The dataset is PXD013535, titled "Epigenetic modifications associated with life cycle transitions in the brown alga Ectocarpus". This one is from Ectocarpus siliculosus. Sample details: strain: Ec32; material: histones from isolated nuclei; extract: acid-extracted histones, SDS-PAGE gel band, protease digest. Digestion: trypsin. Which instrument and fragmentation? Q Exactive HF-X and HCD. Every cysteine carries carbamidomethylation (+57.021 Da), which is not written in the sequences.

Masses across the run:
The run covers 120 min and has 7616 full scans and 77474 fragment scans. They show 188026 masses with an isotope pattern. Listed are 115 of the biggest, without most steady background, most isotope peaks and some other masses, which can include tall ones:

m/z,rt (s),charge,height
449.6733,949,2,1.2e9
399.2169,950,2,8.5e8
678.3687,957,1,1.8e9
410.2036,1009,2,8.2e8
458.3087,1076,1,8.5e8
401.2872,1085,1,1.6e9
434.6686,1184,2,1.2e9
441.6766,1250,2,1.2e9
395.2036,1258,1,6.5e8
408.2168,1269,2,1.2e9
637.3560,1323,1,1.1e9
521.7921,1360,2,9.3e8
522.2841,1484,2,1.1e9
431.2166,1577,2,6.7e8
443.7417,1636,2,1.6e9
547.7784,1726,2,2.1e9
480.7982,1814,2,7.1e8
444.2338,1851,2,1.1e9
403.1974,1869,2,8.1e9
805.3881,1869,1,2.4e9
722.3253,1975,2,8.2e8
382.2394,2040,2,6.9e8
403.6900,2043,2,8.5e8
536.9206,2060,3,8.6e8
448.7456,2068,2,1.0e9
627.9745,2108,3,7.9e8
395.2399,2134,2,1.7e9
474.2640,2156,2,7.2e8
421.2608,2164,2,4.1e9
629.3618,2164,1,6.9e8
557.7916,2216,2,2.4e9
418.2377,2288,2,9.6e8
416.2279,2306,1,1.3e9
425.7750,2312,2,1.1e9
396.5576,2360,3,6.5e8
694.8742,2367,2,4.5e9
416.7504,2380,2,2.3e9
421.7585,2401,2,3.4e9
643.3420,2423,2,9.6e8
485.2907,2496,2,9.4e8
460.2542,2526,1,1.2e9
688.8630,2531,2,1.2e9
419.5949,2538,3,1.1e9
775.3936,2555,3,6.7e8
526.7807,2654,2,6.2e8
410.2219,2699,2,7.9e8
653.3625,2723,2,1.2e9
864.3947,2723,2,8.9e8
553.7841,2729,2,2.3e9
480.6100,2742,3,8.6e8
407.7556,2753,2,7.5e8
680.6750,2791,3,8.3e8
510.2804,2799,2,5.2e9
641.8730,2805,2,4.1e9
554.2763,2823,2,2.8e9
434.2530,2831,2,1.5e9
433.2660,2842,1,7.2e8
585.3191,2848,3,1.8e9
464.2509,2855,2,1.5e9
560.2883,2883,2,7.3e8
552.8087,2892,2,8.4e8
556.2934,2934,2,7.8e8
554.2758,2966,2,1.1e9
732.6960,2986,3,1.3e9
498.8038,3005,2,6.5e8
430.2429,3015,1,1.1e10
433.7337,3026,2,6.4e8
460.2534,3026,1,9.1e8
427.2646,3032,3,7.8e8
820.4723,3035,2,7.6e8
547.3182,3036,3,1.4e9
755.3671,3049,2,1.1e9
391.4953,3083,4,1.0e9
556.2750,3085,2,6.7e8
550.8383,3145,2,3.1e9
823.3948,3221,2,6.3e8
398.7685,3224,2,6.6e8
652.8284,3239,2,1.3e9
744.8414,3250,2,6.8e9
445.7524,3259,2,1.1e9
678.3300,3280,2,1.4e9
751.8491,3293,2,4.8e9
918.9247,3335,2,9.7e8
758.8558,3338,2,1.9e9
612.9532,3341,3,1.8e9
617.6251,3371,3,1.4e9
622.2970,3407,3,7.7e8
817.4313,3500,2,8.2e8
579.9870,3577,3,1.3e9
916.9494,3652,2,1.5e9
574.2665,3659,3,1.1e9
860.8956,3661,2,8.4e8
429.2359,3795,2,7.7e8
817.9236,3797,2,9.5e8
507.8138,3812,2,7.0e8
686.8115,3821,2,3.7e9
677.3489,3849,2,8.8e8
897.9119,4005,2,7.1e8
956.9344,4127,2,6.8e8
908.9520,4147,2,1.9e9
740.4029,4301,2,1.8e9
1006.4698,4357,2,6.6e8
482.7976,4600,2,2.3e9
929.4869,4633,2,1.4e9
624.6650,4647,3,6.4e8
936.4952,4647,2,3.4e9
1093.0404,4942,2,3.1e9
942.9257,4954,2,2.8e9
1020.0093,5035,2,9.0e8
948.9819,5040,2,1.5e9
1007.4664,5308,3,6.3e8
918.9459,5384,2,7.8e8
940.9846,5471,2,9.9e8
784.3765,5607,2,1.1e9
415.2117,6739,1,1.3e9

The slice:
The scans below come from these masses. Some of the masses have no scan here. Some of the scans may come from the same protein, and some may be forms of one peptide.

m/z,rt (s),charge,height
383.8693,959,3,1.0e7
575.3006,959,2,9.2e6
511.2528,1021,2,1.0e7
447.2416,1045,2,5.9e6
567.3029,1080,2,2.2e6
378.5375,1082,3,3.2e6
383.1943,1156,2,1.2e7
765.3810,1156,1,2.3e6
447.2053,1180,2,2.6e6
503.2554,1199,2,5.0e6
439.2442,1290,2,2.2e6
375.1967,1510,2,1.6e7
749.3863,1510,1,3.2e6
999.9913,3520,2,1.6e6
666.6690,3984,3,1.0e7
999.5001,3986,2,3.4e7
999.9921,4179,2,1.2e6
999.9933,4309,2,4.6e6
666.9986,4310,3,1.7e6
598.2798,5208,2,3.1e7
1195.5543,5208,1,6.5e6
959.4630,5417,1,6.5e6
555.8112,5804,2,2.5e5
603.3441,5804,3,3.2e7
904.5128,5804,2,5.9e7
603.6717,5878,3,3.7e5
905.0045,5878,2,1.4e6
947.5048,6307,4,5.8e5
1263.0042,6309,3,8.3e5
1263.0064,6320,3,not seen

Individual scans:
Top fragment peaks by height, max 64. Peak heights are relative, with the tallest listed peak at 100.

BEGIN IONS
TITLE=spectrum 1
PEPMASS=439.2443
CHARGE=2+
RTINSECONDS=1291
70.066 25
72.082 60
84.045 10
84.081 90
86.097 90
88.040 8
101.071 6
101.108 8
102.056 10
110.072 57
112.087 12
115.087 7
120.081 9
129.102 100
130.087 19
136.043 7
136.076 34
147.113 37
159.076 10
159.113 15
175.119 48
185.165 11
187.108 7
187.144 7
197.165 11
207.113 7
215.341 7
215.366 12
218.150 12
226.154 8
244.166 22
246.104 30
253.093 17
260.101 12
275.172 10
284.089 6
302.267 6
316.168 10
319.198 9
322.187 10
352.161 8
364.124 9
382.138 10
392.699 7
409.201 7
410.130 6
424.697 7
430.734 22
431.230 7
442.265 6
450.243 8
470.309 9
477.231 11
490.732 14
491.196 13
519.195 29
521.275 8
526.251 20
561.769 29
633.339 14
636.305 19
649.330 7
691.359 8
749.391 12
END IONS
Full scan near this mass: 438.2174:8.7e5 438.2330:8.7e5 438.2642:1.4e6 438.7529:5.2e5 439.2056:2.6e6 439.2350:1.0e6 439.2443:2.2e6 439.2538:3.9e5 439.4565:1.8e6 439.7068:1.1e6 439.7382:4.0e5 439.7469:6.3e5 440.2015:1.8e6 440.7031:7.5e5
Leading candidate: KLDAMTAK
Certainty: near certain
Next best: -
Fragment matches: {"129.102": "y(1)-H2O+", "86.097": "immonium L/I", "84.081": "immonium K-NH3", "147.113": "y(1)+", "430.734": "parent-NH3++", "636.305": "y(6)+", "130.087": "y(1)-NH3+", "749.391": "y(7)+", "218.150": "y(2)+", "319.198": "y(3)+", "521.275": "y(5)+", "101.108": "a(1)+", "450.243": "y(4)+", "88.040": "immonium D"}

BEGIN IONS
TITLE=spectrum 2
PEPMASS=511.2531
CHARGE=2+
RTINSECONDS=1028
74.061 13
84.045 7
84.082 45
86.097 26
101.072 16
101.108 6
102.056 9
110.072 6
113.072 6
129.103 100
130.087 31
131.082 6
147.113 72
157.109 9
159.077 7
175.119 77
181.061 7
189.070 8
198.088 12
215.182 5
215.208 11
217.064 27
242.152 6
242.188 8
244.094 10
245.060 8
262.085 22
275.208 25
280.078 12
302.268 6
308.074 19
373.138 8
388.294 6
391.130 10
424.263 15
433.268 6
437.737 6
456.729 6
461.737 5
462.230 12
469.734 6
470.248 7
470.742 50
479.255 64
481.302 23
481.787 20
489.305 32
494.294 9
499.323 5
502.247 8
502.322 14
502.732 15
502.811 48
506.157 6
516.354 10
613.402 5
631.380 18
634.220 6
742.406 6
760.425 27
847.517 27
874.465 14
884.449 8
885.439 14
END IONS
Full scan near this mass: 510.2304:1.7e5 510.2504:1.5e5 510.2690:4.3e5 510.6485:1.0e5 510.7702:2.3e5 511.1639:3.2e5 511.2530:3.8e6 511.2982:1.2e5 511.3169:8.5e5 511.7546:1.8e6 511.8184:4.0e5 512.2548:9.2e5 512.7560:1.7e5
Leading candidate: M(+15.99)NEDQLKK
Certainty: near certain
Next best: -
Fragment matches: {"129.103": "y(1)-H2O+", "147.113": "y(1)+", "479.255": "parent-CH4SO++", "84.082": "immonium K-NH3", "130.087": "y(1)-NH3+", "760.425": "y(6)+", "86.097": "immonium L/I", "275.208": "y(2)+", "262.085": "b(2)+", "631.380": "y(5)+", "101.072": "immonium Q", "874.465": "y(7)+", "198.088": "b(2)-CH4SO+", "516.354": "y(4)+", "391.130": "b(3)+", "102.056": "immonium E", "245.060": "b(2)-NH3+", "373.138": "internal-EDQ", "502.247": "parent-H2O++", "84.045": "immonium E-H2O", "506.157": "b(4)+", "388.294": "y(3)+", "634.220": "b(5)+", "101.108": "immonium K", "742.406": "y(6)-H2O+", "437.737": "y(7)++", "499.323": "y(4)-NH3+"}

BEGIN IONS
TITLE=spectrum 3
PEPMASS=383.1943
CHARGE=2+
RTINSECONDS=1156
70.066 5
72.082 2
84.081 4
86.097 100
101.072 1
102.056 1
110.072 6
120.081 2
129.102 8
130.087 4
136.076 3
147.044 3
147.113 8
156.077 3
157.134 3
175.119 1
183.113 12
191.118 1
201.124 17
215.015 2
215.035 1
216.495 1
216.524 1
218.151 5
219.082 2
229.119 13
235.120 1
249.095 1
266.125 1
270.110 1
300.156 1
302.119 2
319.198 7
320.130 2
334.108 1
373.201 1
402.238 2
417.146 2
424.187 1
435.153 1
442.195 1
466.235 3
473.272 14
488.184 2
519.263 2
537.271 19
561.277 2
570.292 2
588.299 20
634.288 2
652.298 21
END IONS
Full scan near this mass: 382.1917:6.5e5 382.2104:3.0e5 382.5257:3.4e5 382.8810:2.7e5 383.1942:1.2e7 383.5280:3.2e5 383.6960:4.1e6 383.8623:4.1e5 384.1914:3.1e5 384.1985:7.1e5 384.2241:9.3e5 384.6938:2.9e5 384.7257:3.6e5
Compared with scan 1, the neutral mass is about 112.10 Da lighter. The peaks in common include that scan's y(1)+, y(2)+ and y(3)+.
Leading candidate: LDAM(+15.99)TAK
Certainty: near certain
Next best: -
Fragment matches: {"86.097": "immonium L/I", "652.298": "y(6)+", "588.299": "y(6)-CH4SO+", "537.271": "y(5)+", "201.124": "a(2)+", "473.272": "y(5)-CH4SO+", "229.119": "b(2)+", "129.102": "y(1)-H2O+", "147.113": "y(1)+", "319.198": "y(3)+", "218.151": "y(2)+", "130.087": "y(1)-NH3+", "84.081": "immonium K-NH3", "466.235": "y(4)+", "634.288": "y(6)-H2O+", "402.238": "y(4)-CH4SO+", "320.130": "internal-AM(+15.99)T", "219.082": "internal-AM(+15.99)", "302.119": "internal-AM(+15.99)T-H2O", "519.263": "y(5)-H2O+", "334.108": "internal-DAM(+15.99)", "435.153": "internal-DAM(+15.99)T", "300.156": "b(3)+"}

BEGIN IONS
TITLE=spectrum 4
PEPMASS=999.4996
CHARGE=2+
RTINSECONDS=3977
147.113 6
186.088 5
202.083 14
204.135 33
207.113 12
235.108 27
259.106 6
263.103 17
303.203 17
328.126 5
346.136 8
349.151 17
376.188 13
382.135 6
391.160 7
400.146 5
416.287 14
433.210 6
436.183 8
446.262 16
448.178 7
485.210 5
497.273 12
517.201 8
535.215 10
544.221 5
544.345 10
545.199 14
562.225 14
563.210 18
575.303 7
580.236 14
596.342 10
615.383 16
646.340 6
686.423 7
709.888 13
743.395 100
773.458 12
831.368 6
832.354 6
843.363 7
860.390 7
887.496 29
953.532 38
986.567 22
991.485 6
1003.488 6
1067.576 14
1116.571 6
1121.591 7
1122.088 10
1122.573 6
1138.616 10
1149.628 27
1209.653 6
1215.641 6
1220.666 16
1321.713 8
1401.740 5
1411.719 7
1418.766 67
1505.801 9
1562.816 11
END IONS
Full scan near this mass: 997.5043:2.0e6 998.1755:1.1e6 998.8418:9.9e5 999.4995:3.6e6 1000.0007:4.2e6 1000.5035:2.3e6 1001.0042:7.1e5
Leading candidate: YANSGSPTAYVNSAAQLVGK
Certainty: near certain
Next best: -
Fragment matches: {"1418.766": "y(14)+", "204.135": "y(2)+", "887.496": "y(9)+", "235.108": "b(2)+", "1149.628": "y(11)+", "986.567": "y(10)+", "563.210": "b(6)-NH3+", "303.203": "y(3)+", "349.151": "b(3)+", "615.383": "y(6)+", "1220.666": "y(12)+", "580.236": "b(6)+", "202.083": "internal-NS", "562.225": "b(6)-H2O+", "416.287": "y(4)+", "709.888": "y(14)++", "207.113": "a(2)+", "773.458": "y(8)+", "1562.816": "y(16)+", "544.345": "y(5)+", "1505.801": "y(15)+", "1321.713": "y(13)+", "346.136": "internal-NSGS", "436.183": "b(4)+", "686.423": "y(7)+", "259.106": "internal-NSG", "832.354": "b(9)-NH3+", "433.210": "internal-PTAY", "831.368": "b(9)-H2O+", "147.113": "y(1)+", "1401.740": "y(14)-NH3+", "186.088": "internal-AN"}

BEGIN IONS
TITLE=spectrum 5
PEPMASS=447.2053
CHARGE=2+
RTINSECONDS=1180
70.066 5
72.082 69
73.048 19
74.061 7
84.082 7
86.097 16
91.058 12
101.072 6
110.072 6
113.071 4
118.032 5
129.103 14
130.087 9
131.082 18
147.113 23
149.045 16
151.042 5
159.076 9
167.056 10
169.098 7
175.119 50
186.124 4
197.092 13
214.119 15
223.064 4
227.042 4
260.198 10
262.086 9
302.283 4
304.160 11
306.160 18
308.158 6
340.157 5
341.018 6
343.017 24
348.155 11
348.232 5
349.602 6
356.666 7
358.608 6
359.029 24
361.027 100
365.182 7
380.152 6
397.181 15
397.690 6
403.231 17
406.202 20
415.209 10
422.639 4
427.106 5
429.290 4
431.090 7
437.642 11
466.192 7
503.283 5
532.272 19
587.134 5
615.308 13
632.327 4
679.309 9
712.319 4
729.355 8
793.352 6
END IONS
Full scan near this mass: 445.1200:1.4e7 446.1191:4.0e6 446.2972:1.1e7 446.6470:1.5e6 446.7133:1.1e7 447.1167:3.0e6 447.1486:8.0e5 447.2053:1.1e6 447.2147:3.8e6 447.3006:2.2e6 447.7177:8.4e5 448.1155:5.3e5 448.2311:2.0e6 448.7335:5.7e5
Against scan 2, this peptide measures about 128.10 Da lighter. Recurring here: scan 2's b(2)+ and y(1)+. Moved by the same mass: scan 2's y(3)+ to 260.198 (y(2)+ here), y(5)+ to 503.283 (y(4)+ here), y(6)+ to 632.327 (y(5)+ here).
Leading candidate: M(+15.99)NEDQLK
Certainty: very likely
Next best: -
Fragment matches: {"147.113": "y(1)+", "86.097": "immonium L/I", "129.103": "y(1)-H2O+", "415.209": "parent-CH4SO++", "260.198": "y(2)+", "262.086": "b(2)+", "130.087": "y(1)-NH3+", "84.082": "immonium K-NH3", "101.072": "immonium Q", "503.283": "y(4)+", "632.327": "y(5)+"}
Likely also present: VNM(+15.99)EVER [z=2] - y(1)+ 175.119, b(2)+ 214.119, y(2)+ 304.160, y(3)+ 403.231, y(4)+ 532.272, y(5)+ 679.309, y(6)+ 793.352

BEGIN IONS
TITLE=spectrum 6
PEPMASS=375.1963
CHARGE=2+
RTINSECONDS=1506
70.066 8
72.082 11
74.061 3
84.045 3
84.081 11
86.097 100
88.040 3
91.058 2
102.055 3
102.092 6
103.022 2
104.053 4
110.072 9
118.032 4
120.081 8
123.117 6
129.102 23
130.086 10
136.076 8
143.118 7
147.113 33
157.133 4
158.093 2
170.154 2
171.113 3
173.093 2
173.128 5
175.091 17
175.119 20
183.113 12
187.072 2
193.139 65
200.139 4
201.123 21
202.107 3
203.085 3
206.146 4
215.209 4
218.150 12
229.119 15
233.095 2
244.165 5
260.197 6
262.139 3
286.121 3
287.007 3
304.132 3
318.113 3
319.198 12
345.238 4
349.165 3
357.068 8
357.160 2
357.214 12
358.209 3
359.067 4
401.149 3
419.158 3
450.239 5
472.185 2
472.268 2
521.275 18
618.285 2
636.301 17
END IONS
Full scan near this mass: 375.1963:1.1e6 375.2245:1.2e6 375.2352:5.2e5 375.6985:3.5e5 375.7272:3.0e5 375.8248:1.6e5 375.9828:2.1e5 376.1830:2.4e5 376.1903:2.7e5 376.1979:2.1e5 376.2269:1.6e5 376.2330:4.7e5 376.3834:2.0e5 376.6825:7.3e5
Compared with scan 3, the neutral mass is about 16.00 Da lighter. Shared peaks include scan 3's b(2)+, y(1)+, y(2)+ and y(3)+. Moved by the same mass: that scan's y(4)+ to 450.239, y(5)+ to 521.275, y(6)+ to 636.301.
Leading candidate: LDAMTAK
Certainty: near certain
Next best: -
Fragment matches: {"86.097": "immonium L/I", "147.113": "y(1)+", "129.102": "y(1)-H2O+", "201.123": "a(2)+", "521.275": "y(5)+", "175.091": "internal-AM-CO", "636.301": "y(6)+", "229.119": "b(2)+", "218.150": "y(2)+", "319.198": "y(3)+", "84.081": "immonium K-NH3", "130.086": "y(1)-NH3+", "450.239": "y(4)+", "104.053": "immonium M", "200.139": "y(2)-H2O+", "304.132": "internal-AMT", "318.113": "internal-DAM", "203.085": "internal-AM", "419.158": "internal-DAMT", "286.121": "internal-AMT-H2O", "88.040": "immonium D", "74.061": "immonium T", "173.093": "internal-TA", "233.095": "internal-MT", "187.072": "internal-DA"}

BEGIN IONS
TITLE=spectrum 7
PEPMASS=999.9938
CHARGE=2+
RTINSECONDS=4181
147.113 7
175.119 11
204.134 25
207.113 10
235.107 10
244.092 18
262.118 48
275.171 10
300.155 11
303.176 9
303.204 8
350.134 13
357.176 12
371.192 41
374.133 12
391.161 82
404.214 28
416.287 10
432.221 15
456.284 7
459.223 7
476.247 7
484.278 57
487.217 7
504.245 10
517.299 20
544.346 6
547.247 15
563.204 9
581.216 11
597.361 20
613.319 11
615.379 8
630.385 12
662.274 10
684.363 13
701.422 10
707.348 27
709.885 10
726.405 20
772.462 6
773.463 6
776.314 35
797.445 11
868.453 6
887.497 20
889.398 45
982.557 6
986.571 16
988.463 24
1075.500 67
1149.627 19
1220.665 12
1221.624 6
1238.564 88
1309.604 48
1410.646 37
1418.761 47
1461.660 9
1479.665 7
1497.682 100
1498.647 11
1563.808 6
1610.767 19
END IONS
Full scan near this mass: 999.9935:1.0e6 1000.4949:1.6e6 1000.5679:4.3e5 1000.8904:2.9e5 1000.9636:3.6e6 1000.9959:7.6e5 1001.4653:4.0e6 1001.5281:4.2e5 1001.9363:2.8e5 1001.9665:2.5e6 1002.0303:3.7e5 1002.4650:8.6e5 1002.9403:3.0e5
Against scan 4, this peptide measures about 0.99 Da heavier. Shared peaks include scan 4's y(5)+, y(6)+, y(9)+, y(10)+, y(11)+, y(12)+, y(14)+ and y(14)++. Moved by the same mass: scan 4's b(3)+ to 350.134, b(6)+ to 581.216.
Leading candidate: YAN(+0.98)SGSPTAYVNSAAQLVGK
Certainty: near certain
Next best: -
Fragment matches: {"1418.761": "y(14)+", "204.134": "y(2)+", "887.497": "y(9)+", "1149.627": "y(11)+", "986.571": "y(10)+", "350.134": "b(3)+", "1220.665": "y(12)+", "581.216": "b(6)+", "709.885": "y(14)++", "235.107": "b(2)+", "416.287": "y(4)+", "207.113": "a(2)+", "563.204": "b(6)-H2O+", "303.204": "y(3)+", "615.379": "y(6)+", "147.113": "y(1)+", "544.346": "y(5)+"}

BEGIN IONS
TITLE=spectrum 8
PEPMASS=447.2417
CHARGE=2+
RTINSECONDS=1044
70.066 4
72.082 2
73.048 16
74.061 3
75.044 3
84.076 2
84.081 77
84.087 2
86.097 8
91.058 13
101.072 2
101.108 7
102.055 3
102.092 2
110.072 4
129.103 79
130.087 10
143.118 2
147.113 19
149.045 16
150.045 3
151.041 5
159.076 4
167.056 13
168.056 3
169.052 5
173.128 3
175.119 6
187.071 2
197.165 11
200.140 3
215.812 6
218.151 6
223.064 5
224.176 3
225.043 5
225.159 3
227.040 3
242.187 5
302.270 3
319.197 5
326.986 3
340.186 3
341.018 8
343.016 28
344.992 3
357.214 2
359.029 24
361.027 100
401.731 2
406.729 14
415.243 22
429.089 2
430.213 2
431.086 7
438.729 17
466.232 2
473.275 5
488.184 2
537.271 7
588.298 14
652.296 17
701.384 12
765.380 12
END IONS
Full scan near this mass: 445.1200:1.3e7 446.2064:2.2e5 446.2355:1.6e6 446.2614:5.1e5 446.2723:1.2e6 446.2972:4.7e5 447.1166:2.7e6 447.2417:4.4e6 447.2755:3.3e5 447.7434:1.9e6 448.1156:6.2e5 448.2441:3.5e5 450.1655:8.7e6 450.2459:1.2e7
Relative to scan 1, the neutral mass is about 15.99 Da heavier. The peaks in common include that scan's y(1)+, y(2)+ and y(3)+. Shifted by that mass: that scan's y(4)+ to 466.232, y(5)+ to 537.271, y(6)+ to 652.296, y(7)+ to 765.380.
Leading candidate: KLDAM(+15.99)TAK
Certainty: near certain
Next best: -
Fragment matches: {"129.103": "y(1)-H2O+", "84.081": "immonium K-NH3", "415.243": "parent-CH4SO++", "147.113": "y(1)+", "652.296": "y(6)+", "438.729": "parent-NH3++", "588.298": "y(6)-CH4SO+", "701.384": "y(7)-CH4SO+", "765.380": "y(7)+", "130.087": "y(1)-NH3+", "86.097": "immonium L/I", "101.108": "a(1)+", "537.271": "y(5)+", "218.151": "y(2)+", "319.197": "y(3)+", "473.275": "y(5)-CH4SO+", "242.187": "b(2)+", "225.159": "b(2)-NH3+", "224.176": "b(2)-H2O+", "340.186": "b(3)-NH3+", "74.061": "immonium T", "200.140": "y(2)-H2O+", "466.232": "y(4)+", "357.214": "b(3)+"}

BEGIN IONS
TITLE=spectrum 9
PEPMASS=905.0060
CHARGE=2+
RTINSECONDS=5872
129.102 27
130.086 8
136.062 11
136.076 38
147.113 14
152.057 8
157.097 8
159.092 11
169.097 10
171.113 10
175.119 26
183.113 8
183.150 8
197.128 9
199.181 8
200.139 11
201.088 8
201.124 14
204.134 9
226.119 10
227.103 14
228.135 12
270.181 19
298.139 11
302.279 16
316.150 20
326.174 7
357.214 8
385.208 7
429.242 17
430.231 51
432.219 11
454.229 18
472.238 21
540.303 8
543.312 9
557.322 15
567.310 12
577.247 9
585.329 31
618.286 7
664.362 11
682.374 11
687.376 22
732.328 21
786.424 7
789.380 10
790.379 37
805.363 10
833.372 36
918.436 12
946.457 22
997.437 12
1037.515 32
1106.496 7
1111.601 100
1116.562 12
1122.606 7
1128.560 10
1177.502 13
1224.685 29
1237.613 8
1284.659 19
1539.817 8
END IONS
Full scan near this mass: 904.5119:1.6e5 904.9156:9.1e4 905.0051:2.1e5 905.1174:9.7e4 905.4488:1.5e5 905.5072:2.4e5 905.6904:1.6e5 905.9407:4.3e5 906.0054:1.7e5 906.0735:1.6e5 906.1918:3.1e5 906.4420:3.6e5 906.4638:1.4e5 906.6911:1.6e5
Leading candidate: GVISDILPDLVGSLPQ(+0.98)GK
Certainty: near certain
Next best: -
Fragment matches: {"1111.601": "y(11)+", "430.231": "y(4)+", "585.329": "b(6)+", "1224.685": "y(12)+", "129.102": "a(2)+", "687.376": "y(7)+", "472.238": "b(5)+", "316.150": "y(3)-NH3+", "270.181": "b(3)+", "454.229": "b(5)-H2O+", "147.113": "y(1)+", "201.124": "internal-IS", "227.103": "internal-PQ(+0.98)", "567.310": "b(6)-H2O+", "543.312": "y(5)+", "204.134": "y(2)+", "157.097": "b(2)+", "1539.817": "y(15)+", "183.113": "internal-IS-H2O", "130.086": "y(1)-NH3+", "357.214": "b(4)+", "326.174": "internal-LPD", "786.424": "y(8)+", "385.208": "internal-DLVG"}

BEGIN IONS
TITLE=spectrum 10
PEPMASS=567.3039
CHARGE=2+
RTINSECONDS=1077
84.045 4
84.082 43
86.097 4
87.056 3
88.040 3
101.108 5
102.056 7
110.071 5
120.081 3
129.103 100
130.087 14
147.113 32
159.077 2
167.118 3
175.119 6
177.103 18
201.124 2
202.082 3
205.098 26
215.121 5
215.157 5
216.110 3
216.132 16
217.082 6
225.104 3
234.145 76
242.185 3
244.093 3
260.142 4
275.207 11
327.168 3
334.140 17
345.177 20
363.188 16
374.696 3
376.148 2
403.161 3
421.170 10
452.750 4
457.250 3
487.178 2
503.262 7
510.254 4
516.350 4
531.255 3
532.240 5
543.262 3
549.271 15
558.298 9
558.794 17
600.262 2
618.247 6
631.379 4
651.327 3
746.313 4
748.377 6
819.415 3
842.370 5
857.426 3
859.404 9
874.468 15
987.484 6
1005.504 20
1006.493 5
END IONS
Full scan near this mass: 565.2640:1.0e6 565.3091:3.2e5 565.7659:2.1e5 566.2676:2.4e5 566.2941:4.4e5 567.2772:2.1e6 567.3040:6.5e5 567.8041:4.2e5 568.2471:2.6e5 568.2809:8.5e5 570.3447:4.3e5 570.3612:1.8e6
Against scan 2, this peptide measures about 112.10 Da heavier. The peaks in common include that scan's y(1)+, y(2)+, y(4)+, y(5)+ and y(7)+. Moved by the same mass: that scan's b(4)+ to 618.247 (b(5)+ here), b(5)+ to 746.313 (b(6)+ here).
Leading candidate: KMNEDQLKK
Certainty: near certain
Next best: -
Fragment matches: {"129.103": "y(1)-H2O+", "84.082": "immonium K-NH3", "147.113": "y(1)+", "1005.504": "y(8)+", "558.794": "parent-NH3++", "874.468": "y(7)+", "130.087": "y(1)-NH3+", "275.207": "y(2)+", "558.298": "parent-H2O++", "859.404": "b(7)+", "102.056": "immonium E", "503.262": "y(8)++", "987.484": "b(8)+", "618.247": "b(5)+", "101.108": "a(1)+", "842.370": "b(7)-NH3+", "86.097": "immonium L/I", "84.045": "immonium E-H2O", "746.313": "b(6)+", "516.350": "y(4)+", "631.379": "y(5)+", "260.142": "b(2)+", "857.426": "y(7)-NH3+", "88.040": "immonium D", "87.056": "immonium N", "487.178": "internal-NEDQ"}

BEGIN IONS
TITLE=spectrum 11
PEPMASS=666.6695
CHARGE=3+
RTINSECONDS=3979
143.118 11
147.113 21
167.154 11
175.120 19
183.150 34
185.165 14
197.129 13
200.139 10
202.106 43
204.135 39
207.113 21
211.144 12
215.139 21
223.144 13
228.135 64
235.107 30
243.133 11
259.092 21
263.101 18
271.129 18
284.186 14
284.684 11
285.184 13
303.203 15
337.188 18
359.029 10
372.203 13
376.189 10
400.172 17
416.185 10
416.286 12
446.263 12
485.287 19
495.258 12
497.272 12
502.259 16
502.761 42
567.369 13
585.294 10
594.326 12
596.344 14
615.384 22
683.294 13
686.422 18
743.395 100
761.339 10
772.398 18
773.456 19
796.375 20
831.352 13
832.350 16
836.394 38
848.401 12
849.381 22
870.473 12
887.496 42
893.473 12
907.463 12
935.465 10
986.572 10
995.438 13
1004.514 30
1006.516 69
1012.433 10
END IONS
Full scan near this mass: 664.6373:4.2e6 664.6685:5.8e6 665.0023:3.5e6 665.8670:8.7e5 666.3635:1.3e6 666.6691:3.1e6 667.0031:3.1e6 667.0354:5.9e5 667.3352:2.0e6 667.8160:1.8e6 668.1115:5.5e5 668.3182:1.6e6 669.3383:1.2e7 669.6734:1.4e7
The same neutral mass as scan 4, at another charge and at about the same time. Shared peaks include scan 4's y(2)+, y(3)+, y(4)+, y(6)+, y(7)+, y(8)+, y(9)+ and y(10)+.
Leading candidate: YANSGSPTAYVNSAAQLVGK
Certainty: near certain
Next best: -
Fragment matches: {"887.496": "y(9)+", "204.135": "y(2)+", "235.107": "b(2)+", "849.381": "b(9)+", "615.384": "y(6)+", "147.113": "y(1)+", "207.113": "a(2)+", "773.456": "y(8)+", "686.422": "y(7)+", "832.350": "b(9)-NH3+", "303.203": "y(3)+", "831.352": "b(9)-H2O+", "870.473": "y(9)-NH3+", "416.286": "y(4)+", "986.572": "y(10)+", "1012.433": "b(10)+"}

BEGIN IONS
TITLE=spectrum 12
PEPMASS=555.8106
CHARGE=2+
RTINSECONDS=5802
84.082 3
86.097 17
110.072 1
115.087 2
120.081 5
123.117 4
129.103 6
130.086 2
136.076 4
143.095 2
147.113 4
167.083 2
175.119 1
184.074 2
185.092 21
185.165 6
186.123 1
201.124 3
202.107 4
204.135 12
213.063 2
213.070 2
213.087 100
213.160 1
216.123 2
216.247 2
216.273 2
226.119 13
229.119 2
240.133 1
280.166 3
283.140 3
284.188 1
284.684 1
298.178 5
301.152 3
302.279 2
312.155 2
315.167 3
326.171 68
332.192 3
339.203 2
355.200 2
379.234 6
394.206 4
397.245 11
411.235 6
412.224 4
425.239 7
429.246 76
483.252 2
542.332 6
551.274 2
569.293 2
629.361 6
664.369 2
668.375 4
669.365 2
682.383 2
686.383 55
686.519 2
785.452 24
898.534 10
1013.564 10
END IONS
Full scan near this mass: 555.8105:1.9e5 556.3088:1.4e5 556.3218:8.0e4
Leading candidate: PDLVGSLPQGK
Certainty: near certain
Next best: -
Fragment matches: {"213.087": "b(2)+", "429.246": "y(4)+", "326.171": "b(3)+", "686.383": "y(7)+", "785.452": "y(8)+", "185.092": "a(2)+", "86.097": "immonium L/I", "226.119": "internal-PQ", "204.135": "y(2)+", "397.245": "a(4)+", "898.534": "y(9)+", "1013.564": "y(10)+", "425.239": "b(4)+", "542.332": "y(5)+", "411.235": "y(4)-H2O+", "129.103": "y(1)-H2O+", "629.361": "y(6)+", "185.165": "internal-LV-CO", "298.178": "a(3)+", "147.113": "y(1)+", "668.375": "y(7)-H2O+", "412.224": "y(4)-NH3+", "332.192": "y(3)+", "315.167": "y(3)-NH3+", "201.124": "internal-SL", "84.082": "immonium K-NH3", "283.140": "internal-PQG", "229.119": "internal-DL", "664.369": "b(7)-H2O+", "130.086": "y(1)-NH3+", "339.203": "internal-LPQ", "682.383": "b(7)+", "569.293": "b(6)+", "355.200": "internal-GSLP", "186.123": "y(2)-H2O+", "213.160": "internal-LV"}

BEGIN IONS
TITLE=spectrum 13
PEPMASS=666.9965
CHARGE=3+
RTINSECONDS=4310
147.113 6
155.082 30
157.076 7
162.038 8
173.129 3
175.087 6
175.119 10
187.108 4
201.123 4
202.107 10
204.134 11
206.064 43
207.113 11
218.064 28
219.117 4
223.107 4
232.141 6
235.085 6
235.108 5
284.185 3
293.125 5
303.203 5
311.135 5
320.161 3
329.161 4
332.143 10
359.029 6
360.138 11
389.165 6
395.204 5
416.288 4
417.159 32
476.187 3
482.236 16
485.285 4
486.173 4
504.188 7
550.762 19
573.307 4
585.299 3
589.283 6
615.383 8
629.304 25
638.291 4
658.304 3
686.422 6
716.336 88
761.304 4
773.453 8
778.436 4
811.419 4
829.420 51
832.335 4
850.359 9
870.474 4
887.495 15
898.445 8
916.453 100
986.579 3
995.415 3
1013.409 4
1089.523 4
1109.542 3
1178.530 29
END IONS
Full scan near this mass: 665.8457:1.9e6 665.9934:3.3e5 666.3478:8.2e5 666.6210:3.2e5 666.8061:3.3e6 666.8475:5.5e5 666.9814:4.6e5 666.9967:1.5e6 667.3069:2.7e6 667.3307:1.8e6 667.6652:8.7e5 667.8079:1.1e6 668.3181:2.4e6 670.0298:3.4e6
The same neutral mass as scan 7, at another charge, but 2 min later. The peaks in common include scan 7's b(2)+, y(1)+, y(2)+, y(3)+, y(4)+, y(6)+ and y(9)+.
Leading candidate: YAN(+0.98)SGSPTAYVNSAAQLVGK
Certainty: very likely
Next best: -
Fragment matches: {"887.495": "y(9)+", "207.113": "a(2)+", "204.134": "y(2)+", "850.359": "b(9)+", "773.453": "y(8)+", "615.383": "y(6)+", "147.113": "y(1)+", "686.422": "y(7)+", "303.203": "y(3)+", "235.108": "b(2)+", "870.474": "y(9)-NH3+", "416.288": "y(4)+", "187.108": "y(2)-NH3+", "995.415": "b(10)-H2O+"}

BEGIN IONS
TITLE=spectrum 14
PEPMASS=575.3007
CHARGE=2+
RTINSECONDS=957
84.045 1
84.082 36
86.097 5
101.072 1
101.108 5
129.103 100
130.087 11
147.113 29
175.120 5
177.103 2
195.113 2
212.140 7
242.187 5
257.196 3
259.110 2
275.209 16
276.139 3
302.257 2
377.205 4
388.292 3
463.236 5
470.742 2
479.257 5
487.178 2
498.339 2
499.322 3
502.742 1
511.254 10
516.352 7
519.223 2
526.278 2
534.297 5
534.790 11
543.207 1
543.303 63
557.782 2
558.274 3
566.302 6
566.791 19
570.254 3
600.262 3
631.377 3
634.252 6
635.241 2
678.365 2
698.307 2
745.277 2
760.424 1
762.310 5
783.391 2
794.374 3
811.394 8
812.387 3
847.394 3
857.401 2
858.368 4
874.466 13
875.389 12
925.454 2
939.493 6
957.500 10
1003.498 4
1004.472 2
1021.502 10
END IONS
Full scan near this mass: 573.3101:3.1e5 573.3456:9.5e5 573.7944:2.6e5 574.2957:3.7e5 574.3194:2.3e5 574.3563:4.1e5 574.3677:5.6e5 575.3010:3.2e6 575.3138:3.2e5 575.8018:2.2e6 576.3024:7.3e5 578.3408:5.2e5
Against scan 10, this peptide measures about 15.99 Da heavier. The peaks in common include that scan's y(1)+, y(2)+, y(4)+, y(5)+ and y(7)+. Moved by the same mass: scan 10's b(2)+ to 276.139, b(5)+ to 634.252, b(6)+ to 762.310, b(7)+ to 875.389, b(8)+ to 1003.498.
Leading candidate: KM(+15.99)NEDQLKK
Certainty: near certain
Next best: -
Fragment matches: {"129.103": "y(1)-H2O+", "543.303": "parent-CH4SO++", "84.082": "immonium K-NH3", "147.113": "y(1)+", "566.791": "parent-NH3++", "275.209": "y(2)+", "874.466": "y(7)+", "875.389": "b(7)+", "130.087": "y(1)-NH3+", "511.254": "y(8)++", "1021.502": "y(8)+", "957.500": "y(8)-CH4SO+", "811.394": "b(7)-CH4SO+", "516.352": "y(4)+", "212.140": "b(2)-CH4SO+", "634.252": "b(5)+", "939.493": "b(8)-CH4SO+", "566.302": "parent-H2O++", "479.257": "y(8)-CH4SO++", "101.108": "a(1)+", "86.097": "immonium L/I", "762.310": "b(6)+", "1003.498": "b(8)+", "858.368": "b(7)-NH3+", "631.377": "y(5)+", "388.292": "y(3)+", "570.254": "b(5)-CH4SO+", "257.196": "y(2)-H2O+", "276.139": "b(2)+", "499.322": "y(4)-NH3+", "745.277": "b(6)-NH3+", "1004.472": "y(8)-NH3+", "487.178": "internal-NEDQ", "498.339": "y(4)-H2O+", "519.223": "b(4)+", "259.110": "b(2)-NH3+", "101.072": "immonium Q", "84.045": "immonium E-H2O", "502.742": "y(8)-NH3++", "760.424": "y(6)+"}

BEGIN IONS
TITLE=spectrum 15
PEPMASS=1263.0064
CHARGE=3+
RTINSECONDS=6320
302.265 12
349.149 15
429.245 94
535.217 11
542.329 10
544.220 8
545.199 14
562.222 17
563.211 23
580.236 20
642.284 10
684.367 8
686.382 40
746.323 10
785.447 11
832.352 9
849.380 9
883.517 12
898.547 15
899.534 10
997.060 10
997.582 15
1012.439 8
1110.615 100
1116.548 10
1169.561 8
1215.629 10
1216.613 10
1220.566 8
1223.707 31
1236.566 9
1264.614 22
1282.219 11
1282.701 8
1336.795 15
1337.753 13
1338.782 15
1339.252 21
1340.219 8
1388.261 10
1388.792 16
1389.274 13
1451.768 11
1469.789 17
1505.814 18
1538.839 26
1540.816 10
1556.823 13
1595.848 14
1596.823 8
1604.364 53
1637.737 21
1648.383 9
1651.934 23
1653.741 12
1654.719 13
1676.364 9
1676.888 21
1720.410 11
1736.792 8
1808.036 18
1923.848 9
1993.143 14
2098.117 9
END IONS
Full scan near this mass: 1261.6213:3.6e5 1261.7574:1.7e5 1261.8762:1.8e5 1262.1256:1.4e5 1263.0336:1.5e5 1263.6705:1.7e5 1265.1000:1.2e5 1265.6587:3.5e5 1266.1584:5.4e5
Relative to scan 11, the neutral mass is about 1789.01 Da heavier. The peaks in common include scan 11's b(9)+ and b(10)+. Moved by the same mass: scan 11's y(2)+ to 1993.143 (y(20)+ here).
Leading candidate: YANSGSPTAYVNSAAQLVGKGVISDILPDLVGSLPQGK
Certainty: very likely
Next best: -
Fragment matches: {"1110.615": "y(11)+", "429.245": "y(4)+", "1604.364": "y(32)++", "686.382": "y(7)+", "1223.707": "y(12)+", "1538.839": "y(15)+", "1651.934": "y(16)+", "563.211": "b(6)-NH3+", "580.236": "b(6)+", "1808.036": "y(18)+", "562.222": "b(6)-H2O+", "1469.789": "y(29)++", "1336.795": "y(13)+", "898.547": "y(9)+", "349.149": "b(3)+", "1993.143": "y(20)+", "1595.848": "y(32)-NH3++", "785.447": "y(8)+", "997.060": "y(20)++", "1388.261": "y(28)++", "542.329": "y(5)+", "1116.548": "b(23)-NH3++", "849.380": "b(9)+", "832.352": "b(9)-NH3+", "1012.439": "b(10)+"}

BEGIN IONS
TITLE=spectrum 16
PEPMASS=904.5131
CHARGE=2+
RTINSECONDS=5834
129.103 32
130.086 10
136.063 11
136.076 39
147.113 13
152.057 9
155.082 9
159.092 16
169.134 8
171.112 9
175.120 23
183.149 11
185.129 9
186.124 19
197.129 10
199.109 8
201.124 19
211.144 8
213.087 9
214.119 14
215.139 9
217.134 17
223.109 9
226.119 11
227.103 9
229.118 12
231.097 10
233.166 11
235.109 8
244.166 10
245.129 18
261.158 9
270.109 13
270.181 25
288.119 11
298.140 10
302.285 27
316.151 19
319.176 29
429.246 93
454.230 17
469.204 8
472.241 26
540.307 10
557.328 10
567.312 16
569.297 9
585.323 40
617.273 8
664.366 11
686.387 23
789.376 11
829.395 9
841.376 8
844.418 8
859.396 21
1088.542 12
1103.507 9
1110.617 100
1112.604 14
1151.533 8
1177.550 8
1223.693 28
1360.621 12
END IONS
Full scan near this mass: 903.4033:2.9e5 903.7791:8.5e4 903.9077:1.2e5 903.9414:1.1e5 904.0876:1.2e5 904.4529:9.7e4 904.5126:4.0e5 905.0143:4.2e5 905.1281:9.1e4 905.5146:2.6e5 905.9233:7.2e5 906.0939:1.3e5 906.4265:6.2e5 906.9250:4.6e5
Compared with scan 9, this peptide measures about 0.99 Da lighter. The peaks in common include that scan's b(3)+, b(5)+, b(6)+ and y(1)+. Moved by the same mass: scan 9's y(4)+ to 429.246, y(7)+ to 686.387, y(11)+ to 1110.617, y(12)+ to 1223.693.
Leading candidate: GVISDILPDLVGSLPQGK
Certainty: very likely
Next best: -
Fragment matches: {"1110.617": "y(11)+", "429.246": "y(4)+", "585.323": "b(6)+", "129.103": "a(2)+", "1223.693": "y(12)+", "472.241": "b(5)+", "270.181": "b(3)+", "686.387": "y(7)+", "186.124": "y(2)-H2O+", "316.151": "internal-ISD", "454.230": "b(5)-H2O+", "567.312": "b(6)-H2O+", "147.113": "y(1)+", "557.328": "a(6)+", "130.086": "y(1)-NH3+", "298.140": "internal-ISD-H2O", "569.297": "internal-PDLVGS"}

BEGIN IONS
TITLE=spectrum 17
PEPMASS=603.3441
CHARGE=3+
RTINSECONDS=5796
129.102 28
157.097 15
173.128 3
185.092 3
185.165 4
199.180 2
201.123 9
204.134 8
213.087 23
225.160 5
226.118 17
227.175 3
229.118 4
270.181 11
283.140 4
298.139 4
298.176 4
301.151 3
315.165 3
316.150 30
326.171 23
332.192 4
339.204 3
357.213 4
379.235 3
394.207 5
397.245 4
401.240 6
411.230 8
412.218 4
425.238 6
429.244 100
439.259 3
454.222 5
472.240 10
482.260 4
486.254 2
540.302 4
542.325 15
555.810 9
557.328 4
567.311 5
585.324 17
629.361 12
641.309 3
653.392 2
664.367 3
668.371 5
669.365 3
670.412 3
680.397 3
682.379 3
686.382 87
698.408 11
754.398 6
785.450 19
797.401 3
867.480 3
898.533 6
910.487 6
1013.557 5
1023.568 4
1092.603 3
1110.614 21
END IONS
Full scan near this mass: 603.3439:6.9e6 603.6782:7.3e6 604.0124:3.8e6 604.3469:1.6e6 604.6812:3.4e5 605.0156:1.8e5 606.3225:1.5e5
The same neutral mass as scan 16, in a different charge state. Shared peaks include scan 16's b(3)+, b(5)+, b(6)+, y(4)+, y(7)+ and y(11)+.
Leading candidate: GVISDILPDLVGSLPQGK
Certainty: near certain
Next best: -
Fragment matches: {"429.244": "y(4)+", "686.382": "y(7)+", "316.150": "internal-ISD", "129.102": "a(2)+", "213.087": "internal-PD", "326.171": "internal-LPD", "1110.614": "y(11)+", "785.450": "y(8)+", "226.118": "internal-PQ", "585.324": "b(6)+", "157.097": "b(2)+", "542.325": "y(5)+", "629.361": "y(6)+", "270.181": "b(3)+", "698.408": "b(7)+", "472.240": "b(5)+", "201.123": "internal-IS", "555.810": "y(11)++", "204.134": "y(2)+", "910.487": "b(9)+", "898.533": "y(9)+", "425.238": "internal-PDLV", "567.311": "b(6)-H2O+", "668.371": "y(7)-H2O+", "1013.557": "y(10)+", "1023.568": "b(10)+", "283.140": "internal-PQG", "557.328": "a(6)+", "357.213": "b(4)+", "229.118": "internal-DI", "298.139": "internal-ISD-H2O", "482.260": "internal-PDLVG", "332.192": "y(3)+", "298.176": "internal-SLP", "412.218": "y(4)-NH3+", "670.412": "a(7)+", "227.175": "internal-IL", "867.480": "y(17)-NH3++", "185.092": "internal-PD-CO", "680.397": "b(7)-H2O+", "173.128": "internal-IS-CO", "1092.603": "y(11)-H2O+", "315.165": "y(3)-NH3+", "339.204": "b(4)-H2O+", "199.180": "internal-IL-CO"}

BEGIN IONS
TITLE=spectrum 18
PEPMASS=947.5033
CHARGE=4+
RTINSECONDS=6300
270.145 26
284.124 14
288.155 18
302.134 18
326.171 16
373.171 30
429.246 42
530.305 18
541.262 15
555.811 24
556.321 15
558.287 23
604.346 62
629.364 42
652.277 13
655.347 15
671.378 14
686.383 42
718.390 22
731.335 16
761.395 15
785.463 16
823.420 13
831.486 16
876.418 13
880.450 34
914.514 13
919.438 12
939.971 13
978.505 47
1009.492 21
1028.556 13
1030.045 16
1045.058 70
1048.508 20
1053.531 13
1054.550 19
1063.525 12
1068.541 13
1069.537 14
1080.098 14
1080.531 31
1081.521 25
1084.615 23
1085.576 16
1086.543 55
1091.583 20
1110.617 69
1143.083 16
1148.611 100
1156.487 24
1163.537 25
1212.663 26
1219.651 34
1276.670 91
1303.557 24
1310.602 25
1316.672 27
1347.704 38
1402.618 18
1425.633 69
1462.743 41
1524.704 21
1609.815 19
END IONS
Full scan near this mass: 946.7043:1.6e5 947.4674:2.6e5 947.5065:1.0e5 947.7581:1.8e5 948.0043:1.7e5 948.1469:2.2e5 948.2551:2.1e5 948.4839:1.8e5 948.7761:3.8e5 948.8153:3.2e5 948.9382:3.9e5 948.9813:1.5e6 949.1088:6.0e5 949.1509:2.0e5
The same neutral mass as scan 15, at another charge and at about the same time. The peaks in common include scan 15's y(4)+, y(7)+ and y(11)+.
Leading candidate: YANSGSPTAYVNSAAQLVGKGVISDILPDLVGSLPQGK
Certainty: toss-up
Next best: -
Fragment matches: {"1110.617": "y(11)+", "686.383": "y(7)+", "429.246": "y(4)+", "629.364": "y(6)+", "555.811": "y(11)++", "1068.541": "b(22)++"}

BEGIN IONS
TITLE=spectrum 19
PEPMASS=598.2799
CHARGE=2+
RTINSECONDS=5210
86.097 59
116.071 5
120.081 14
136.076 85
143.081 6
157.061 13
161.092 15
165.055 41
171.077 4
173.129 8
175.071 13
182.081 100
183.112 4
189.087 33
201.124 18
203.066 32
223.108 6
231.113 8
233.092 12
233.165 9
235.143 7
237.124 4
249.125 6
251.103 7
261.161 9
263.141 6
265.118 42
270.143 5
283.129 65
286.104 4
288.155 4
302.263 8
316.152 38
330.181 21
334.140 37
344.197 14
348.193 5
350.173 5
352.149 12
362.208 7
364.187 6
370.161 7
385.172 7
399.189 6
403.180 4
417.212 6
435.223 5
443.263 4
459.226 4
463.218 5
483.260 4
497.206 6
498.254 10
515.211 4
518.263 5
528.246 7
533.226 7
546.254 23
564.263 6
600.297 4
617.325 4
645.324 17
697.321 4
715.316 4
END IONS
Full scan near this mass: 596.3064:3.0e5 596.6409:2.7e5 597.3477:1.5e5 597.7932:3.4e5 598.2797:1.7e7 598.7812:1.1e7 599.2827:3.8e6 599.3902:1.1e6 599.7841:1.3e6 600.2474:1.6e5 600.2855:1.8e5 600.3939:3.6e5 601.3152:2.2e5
Leading candidate: SDLFTVYSTY
Certainty: near certain
Next best: -
Fragment matches: {"182.081": "y(1)+", "136.076": "immonium Y", "283.129": "y(2)+", "86.097": "immonium L/I", "265.118": "y(2)-H2O+", "316.152": "b(3)+", "189.087": "internal-ST", "203.066": "b(2)+", "546.254": "b(5)-H2O+", "330.181": "internal-FTV-H2O", "201.124": "internal-TV", "645.324": "b(6)-H2O+", "161.092": "internal-ST-CO", "344.197": "internal-LFT-H2O", "120.081": "immonium F", "175.071": "a(2)+", "233.092": "internal-YS-H2O", "352.149": "y(3)-H2O+", "233.165": "internal-LF-CO", "261.161": "internal-LF", "231.113": "internal-FT-H2O", "173.129": "internal-TV-CO", "533.226": "y(4)+", "370.161": "y(3)+", "235.143": "internal-VY-CO", "251.103": "internal-YS", "362.208": "internal-LFT", "249.125": "internal-FT", "364.187": "internal-TVY", "564.263": "b(5)+", "223.108": "internal-YS-CO", "263.141": "internal-VY", "463.218": "b(4)+", "348.193": "internal-FTV", "435.223": "a(4)+", "350.173": "internal-VYS", "288.155": "a(3)+", "183.112": "internal-TV-H2O", "171.077": "internal-ST-H2O", "515.211": "y(4)-H2O+"}

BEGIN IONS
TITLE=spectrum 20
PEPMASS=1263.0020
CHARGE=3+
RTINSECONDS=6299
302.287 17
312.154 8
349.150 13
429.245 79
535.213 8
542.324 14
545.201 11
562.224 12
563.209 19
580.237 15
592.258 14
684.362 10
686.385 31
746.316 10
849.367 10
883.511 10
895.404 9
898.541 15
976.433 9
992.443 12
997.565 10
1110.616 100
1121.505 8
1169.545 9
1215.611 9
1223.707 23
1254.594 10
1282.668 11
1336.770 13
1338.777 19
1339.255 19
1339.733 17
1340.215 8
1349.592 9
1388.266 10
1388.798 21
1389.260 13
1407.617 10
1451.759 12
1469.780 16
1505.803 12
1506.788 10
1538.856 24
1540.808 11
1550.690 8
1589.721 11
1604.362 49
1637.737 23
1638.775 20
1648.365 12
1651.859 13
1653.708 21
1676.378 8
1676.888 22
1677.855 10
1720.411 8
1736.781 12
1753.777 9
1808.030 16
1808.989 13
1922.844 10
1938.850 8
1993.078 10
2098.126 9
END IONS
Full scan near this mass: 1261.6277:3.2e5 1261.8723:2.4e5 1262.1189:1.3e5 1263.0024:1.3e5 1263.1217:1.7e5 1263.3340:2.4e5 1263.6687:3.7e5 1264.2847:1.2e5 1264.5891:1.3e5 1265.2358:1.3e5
The same precursor as scan 15 and at about the same time. The peaks in common include that scan's y(9)+, y(11)+, y(12)+, y(13)+, y(15)+, y(18)+, y(28)++ and y(32)++.
Leading candidate: YANSGSPTAYVNSAAQLVGKGVISDILPDLVGSLPQGK
Certainty: very likely
Next best: -
Fragment matches: {"1110.616": "y(11)+", "429.245": "y(4)+", "1604.362": "y(32)++", "686.385": "y(7)+", "1538.856": "y(15)+", "1223.707": "y(12)+", "1676.888": "y(34)++ M+1", "563.209": "b(6)-NH3+", "1808.030": "y(18)+", "580.237": "b(6)+", "898.541": "y(9)+", "542.324": "y(5)+", "349.150": "b(3)+", "1336.770": "y(13)+", "562.224": "b(6)-H2O+", "1282.668": "b(26)++", "1388.266": "y(28)++", "849.367": "b(9)+", "1676.378": "y(34)++"}

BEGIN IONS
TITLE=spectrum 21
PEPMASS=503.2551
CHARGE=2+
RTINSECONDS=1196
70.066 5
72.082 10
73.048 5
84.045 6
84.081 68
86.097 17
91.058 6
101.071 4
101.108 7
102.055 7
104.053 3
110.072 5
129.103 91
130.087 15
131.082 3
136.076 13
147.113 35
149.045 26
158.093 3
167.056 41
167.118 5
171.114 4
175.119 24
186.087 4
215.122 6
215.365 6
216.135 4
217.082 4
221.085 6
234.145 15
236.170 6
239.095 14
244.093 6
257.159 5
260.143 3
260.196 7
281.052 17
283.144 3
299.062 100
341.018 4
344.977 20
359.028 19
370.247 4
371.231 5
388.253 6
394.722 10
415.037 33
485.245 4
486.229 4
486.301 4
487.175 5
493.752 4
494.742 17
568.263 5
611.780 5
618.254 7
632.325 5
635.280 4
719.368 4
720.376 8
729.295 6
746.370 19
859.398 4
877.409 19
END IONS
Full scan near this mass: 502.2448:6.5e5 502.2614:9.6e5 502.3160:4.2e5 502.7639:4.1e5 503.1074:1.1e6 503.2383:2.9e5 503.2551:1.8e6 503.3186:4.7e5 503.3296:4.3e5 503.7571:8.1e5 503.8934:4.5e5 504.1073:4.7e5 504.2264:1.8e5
Against scan 10, this peptide measures about 128.10 Da lighter. Shared peaks include scan 10's b(2)+, b(5)+, b(7)+ and y(1)+. Shifted by that mass: scan 10's y(4)+ to 388.253 (y(3)+ here), y(7)+ to 746.370 (y(6)+ here), y(8)+ to 877.409 (y(7)+ here).
Leading candidate: KMNEDQLK
Certainty: near certain
Next best: -
Fragment matches: {"129.103": "y(1)-H2O+", "84.081": "immonium K-NH3", "147.113": "y(1)+", "746.370": "y(6)+", "877.409": "y(7)+", "86.097": "immonium L/I", "494.742": "parent-NH3++", "130.087": "y(1)-NH3+", "260.196": "y(2)+", "618.254": "b(5)+", "102.055": "immonium E", "101.108": "a(1)+", "388.253": "y(3)+", "84.045": "immonium E-H2O", "729.295": "b(6)-NH3+", "487.175": "internal-NEDQ", "371.231": "y(3)-NH3+", "632.325": "y(5)+", "370.247": "y(3)-H2O+", "101.071": "immonium Q", "859.398": "b(7)+", "104.053": "immonium M", "260.143": "b(2)+"}

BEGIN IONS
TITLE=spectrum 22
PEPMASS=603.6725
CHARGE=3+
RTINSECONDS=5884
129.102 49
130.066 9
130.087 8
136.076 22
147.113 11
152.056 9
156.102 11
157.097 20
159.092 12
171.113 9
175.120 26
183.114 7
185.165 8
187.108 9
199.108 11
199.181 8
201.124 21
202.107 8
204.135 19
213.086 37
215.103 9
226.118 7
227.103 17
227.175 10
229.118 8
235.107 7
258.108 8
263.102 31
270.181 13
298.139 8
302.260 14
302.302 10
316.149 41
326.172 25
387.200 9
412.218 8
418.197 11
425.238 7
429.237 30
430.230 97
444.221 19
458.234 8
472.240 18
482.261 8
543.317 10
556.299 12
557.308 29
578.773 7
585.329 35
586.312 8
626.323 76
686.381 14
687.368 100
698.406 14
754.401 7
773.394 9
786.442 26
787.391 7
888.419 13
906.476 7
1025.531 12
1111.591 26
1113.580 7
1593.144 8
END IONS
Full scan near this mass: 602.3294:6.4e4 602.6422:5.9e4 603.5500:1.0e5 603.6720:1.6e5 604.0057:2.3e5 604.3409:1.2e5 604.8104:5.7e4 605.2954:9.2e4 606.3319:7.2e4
The same neutral mass as scan 9, at another charge and at about the same time. Shared peaks include that scan's b(6)+, y(1)+, y(2)+, y(4)+, y(5)+, y(7)+, y(8)+ and y(11)+.
Leading candidate: GVISDILPDLVGSLPQ(+0.98)GK
Certainty: near certain
Next best: -
Fragment matches: {"687.368": "y(7)+", "430.230": "y(4)+", "129.102": "a(2)+", "316.149": "y(3)-NH3+", "213.086": "internal-PD", "585.329": "b(6)+", "429.237": "internal-ISDI", "1111.591": "y(11)+", "786.442": "y(8)+", "326.172": "internal-LPD", "201.124": "internal-IS", "157.097": "b(2)+", "204.135": "y(2)+", "472.240": "b(5)+", "227.103": "internal-PQ(+0.98)", "698.406": "b(7)+", "270.181": "b(3)+", "556.299": "y(11)++", "147.113": "y(1)+", "199.108": "internal-PQ(+0.98)-CO", "543.317": "y(5)+", "227.175": "internal-IL", "187.108": "y(2)-NH3+", "229.118": "internal-DI", "130.087": "y(1)-NH3+", "482.261": "internal-PDLVG", "412.218": "y(4)-H2O+", "199.181": "internal-IL-CO", "425.238": "internal-PDLV", "183.114": "internal-IS-H2O"}

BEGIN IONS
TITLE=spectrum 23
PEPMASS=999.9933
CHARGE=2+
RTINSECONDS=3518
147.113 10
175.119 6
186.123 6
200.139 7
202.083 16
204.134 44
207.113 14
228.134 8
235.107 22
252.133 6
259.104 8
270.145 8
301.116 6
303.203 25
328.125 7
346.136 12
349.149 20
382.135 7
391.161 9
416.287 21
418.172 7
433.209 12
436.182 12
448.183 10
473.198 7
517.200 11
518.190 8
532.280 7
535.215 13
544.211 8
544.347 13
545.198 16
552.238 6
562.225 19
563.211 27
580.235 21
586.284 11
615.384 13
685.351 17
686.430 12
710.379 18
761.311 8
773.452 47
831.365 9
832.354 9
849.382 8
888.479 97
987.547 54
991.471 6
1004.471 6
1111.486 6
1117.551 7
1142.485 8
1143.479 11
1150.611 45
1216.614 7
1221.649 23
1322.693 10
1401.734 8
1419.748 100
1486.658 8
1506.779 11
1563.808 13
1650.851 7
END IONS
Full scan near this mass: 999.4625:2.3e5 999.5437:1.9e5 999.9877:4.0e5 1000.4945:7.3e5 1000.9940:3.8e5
The same precursor as scan 7, but 11 min earlier. A modification may sit on another residue here, which would move the fragments between the two sites. The peaks in common include that scan's b(2)+, y(1)+, y(2)+, y(3)+, y(4)+, y(5)+ and y(6)+.
Leading candidate: YANSGSPTAYVN(+0.98)SAAQLVGK
Certainty: near certain
Next best: -
Fragment matches: {"1419.748": "y(14)+", "888.479": "y(9)+", "987.547": "y(10)+", "773.452": "y(8)+", "1150.611": "y(11)+", "204.134": "y(2)+", "563.211": "b(6)-NH3+", "303.203": "y(3)+", "1221.649": "y(12)+", "235.107": "b(2)+", "416.287": "y(4)+", "580.235": "b(6)+", "349.149": "b(3)+", "562.225": "b(6)-H2O+", "710.379": "y(14)++", "202.083": "internal-NS", "207.113": "a(2)+", "1563.808": "y(16)+", "615.384": "y(6)+", "544.347": "y(5)+", "346.136": "internal-NSGS", "433.209": "internal-PTAY", "436.182": "b(4)+", "1506.779": "y(15)+", "147.113": "y(1)+", "1322.693": "y(13)+", "831.365": "b(9)-H2O+", "832.354": "b(9)-NH3+", "259.104": "internal-NSG", "1401.734": "y(14)-H2O+", "849.382": "b(9)+", "761.311": "b(8)-NH3+", "270.145": "internal-PTA", "532.280": "internal-PTAYV", "418.172": "b(4)-H2O+", "552.238": "a(6)+", "991.471": "parent-NH3++", "186.123": "y(2)-H2O+", "252.133": "internal-PTA-H2O"}

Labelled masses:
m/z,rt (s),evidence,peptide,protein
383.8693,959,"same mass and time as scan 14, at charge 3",KM(+15.99)NEDQLKK,Uncharacterized protein (D8LK88)
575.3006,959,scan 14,KM(+15.99)NEDQLKK,Uncharacterized protein (D8LK88)
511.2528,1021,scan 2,M(+15.99)NEDQLKK,Uncharacterized protein (D8LK88)
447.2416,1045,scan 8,KLDAM(+15.99)TAK,Uncharacterized protein (D8LK88)
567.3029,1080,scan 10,KMNEDQLKK,Uncharacterized protein (D8LK88)
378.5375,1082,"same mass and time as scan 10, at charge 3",KMNEDQLKK,Uncharacterized protein (D8LK88)
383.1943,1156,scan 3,LDAM(+15.99)TAK,Uncharacterized protein (D8LK88)
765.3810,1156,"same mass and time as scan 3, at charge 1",LDAM(+15.99)TAK,Uncharacterized protein (D8LK88)
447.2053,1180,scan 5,M(+15.99)NEDQLK,Uncharacterized protein (D8LK88)
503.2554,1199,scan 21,KMNEDQLK,Uncharacterized protein (D8LK88)
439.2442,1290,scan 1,KLDAMTAK,Uncharacterized protein (D8LK88)
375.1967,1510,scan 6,LDAMTAK,Uncharacterized protein (D8LK88)
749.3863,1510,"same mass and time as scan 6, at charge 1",LDAMTAK,Uncharacterized protein (D8LK88)
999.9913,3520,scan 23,YANSGSPTAYVN(+0.98)SAAQLVGK,Uncharacterized protein (D8LK88)
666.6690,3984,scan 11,YANSGSPTAYVNSAAQLVGK,Uncharacterized protein (D8LK88)
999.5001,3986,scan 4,YANSGSPTAYVNSAAQLVGK,Uncharacterized protein (D8LK88)
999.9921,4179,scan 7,YAN(+0.98)SGSPTAYVNSAAQLVGK,Uncharacterized protein (D8LK88)
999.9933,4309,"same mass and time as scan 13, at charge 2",YAN(+0.98)SGSPTAYVNSAAQLVGK,Uncharacterized protein (D8LK88)
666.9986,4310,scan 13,YAN(+0.98)SGSPTAYVNSAAQLVGK,Uncharacterized protein (D8LK88)
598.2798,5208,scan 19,SDLFTVYSTY,Uncharacterized protein (D8LK88)
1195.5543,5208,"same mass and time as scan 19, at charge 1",SDLFTVYSTY,Uncharacterized protein (D8LK88)
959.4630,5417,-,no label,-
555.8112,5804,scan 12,PDLVGSLPQGK,Uncharacterized protein (D8LK88)
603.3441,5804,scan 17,GVISDILPDLVGSLPQGK,Uncharacterized protein (D8LK88)
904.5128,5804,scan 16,GVISDILPDLVGSLPQGK,Uncharacterized protein (D8LK88)
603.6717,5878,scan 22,GVISDILPDLVGSLPQ(+0.98)GK,Uncharacterized protein (D8LK88)
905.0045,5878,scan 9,GVISDILPDLVGSLPQ(+0.98)GK,Uncharacterized protein (D8LK88)
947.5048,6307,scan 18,YANSGSPTAYVNSAAQLVGKGVISDILPDLVGSLPQGK (uncertain),"Uncharacterized protein (D8LK88), if the peptide is right"
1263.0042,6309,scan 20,YANSGSPTAYVNSAAQLVGKGVISDILPDLVGSLPQGK,Uncharacterized protein (D8LK88)
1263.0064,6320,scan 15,YANSGSPTAYVNSAAQLVGKGVISDILPDLVGSLPQGK,Uncharacterized protein (D8LK88)

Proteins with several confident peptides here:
- Scans 1, 2, 3, 4, 5, 6, 7, 8, 9, 10, 11, 12, 13, 14, 15, 16, 17, 19, 20, 21, 22 and 23: 11 peptides of Uncharacterized protein (Esi_0283_0013, D8LK88). These scans cover residues 837-890 and 893-902 of its 902 residues. Scan 18 may belong here too.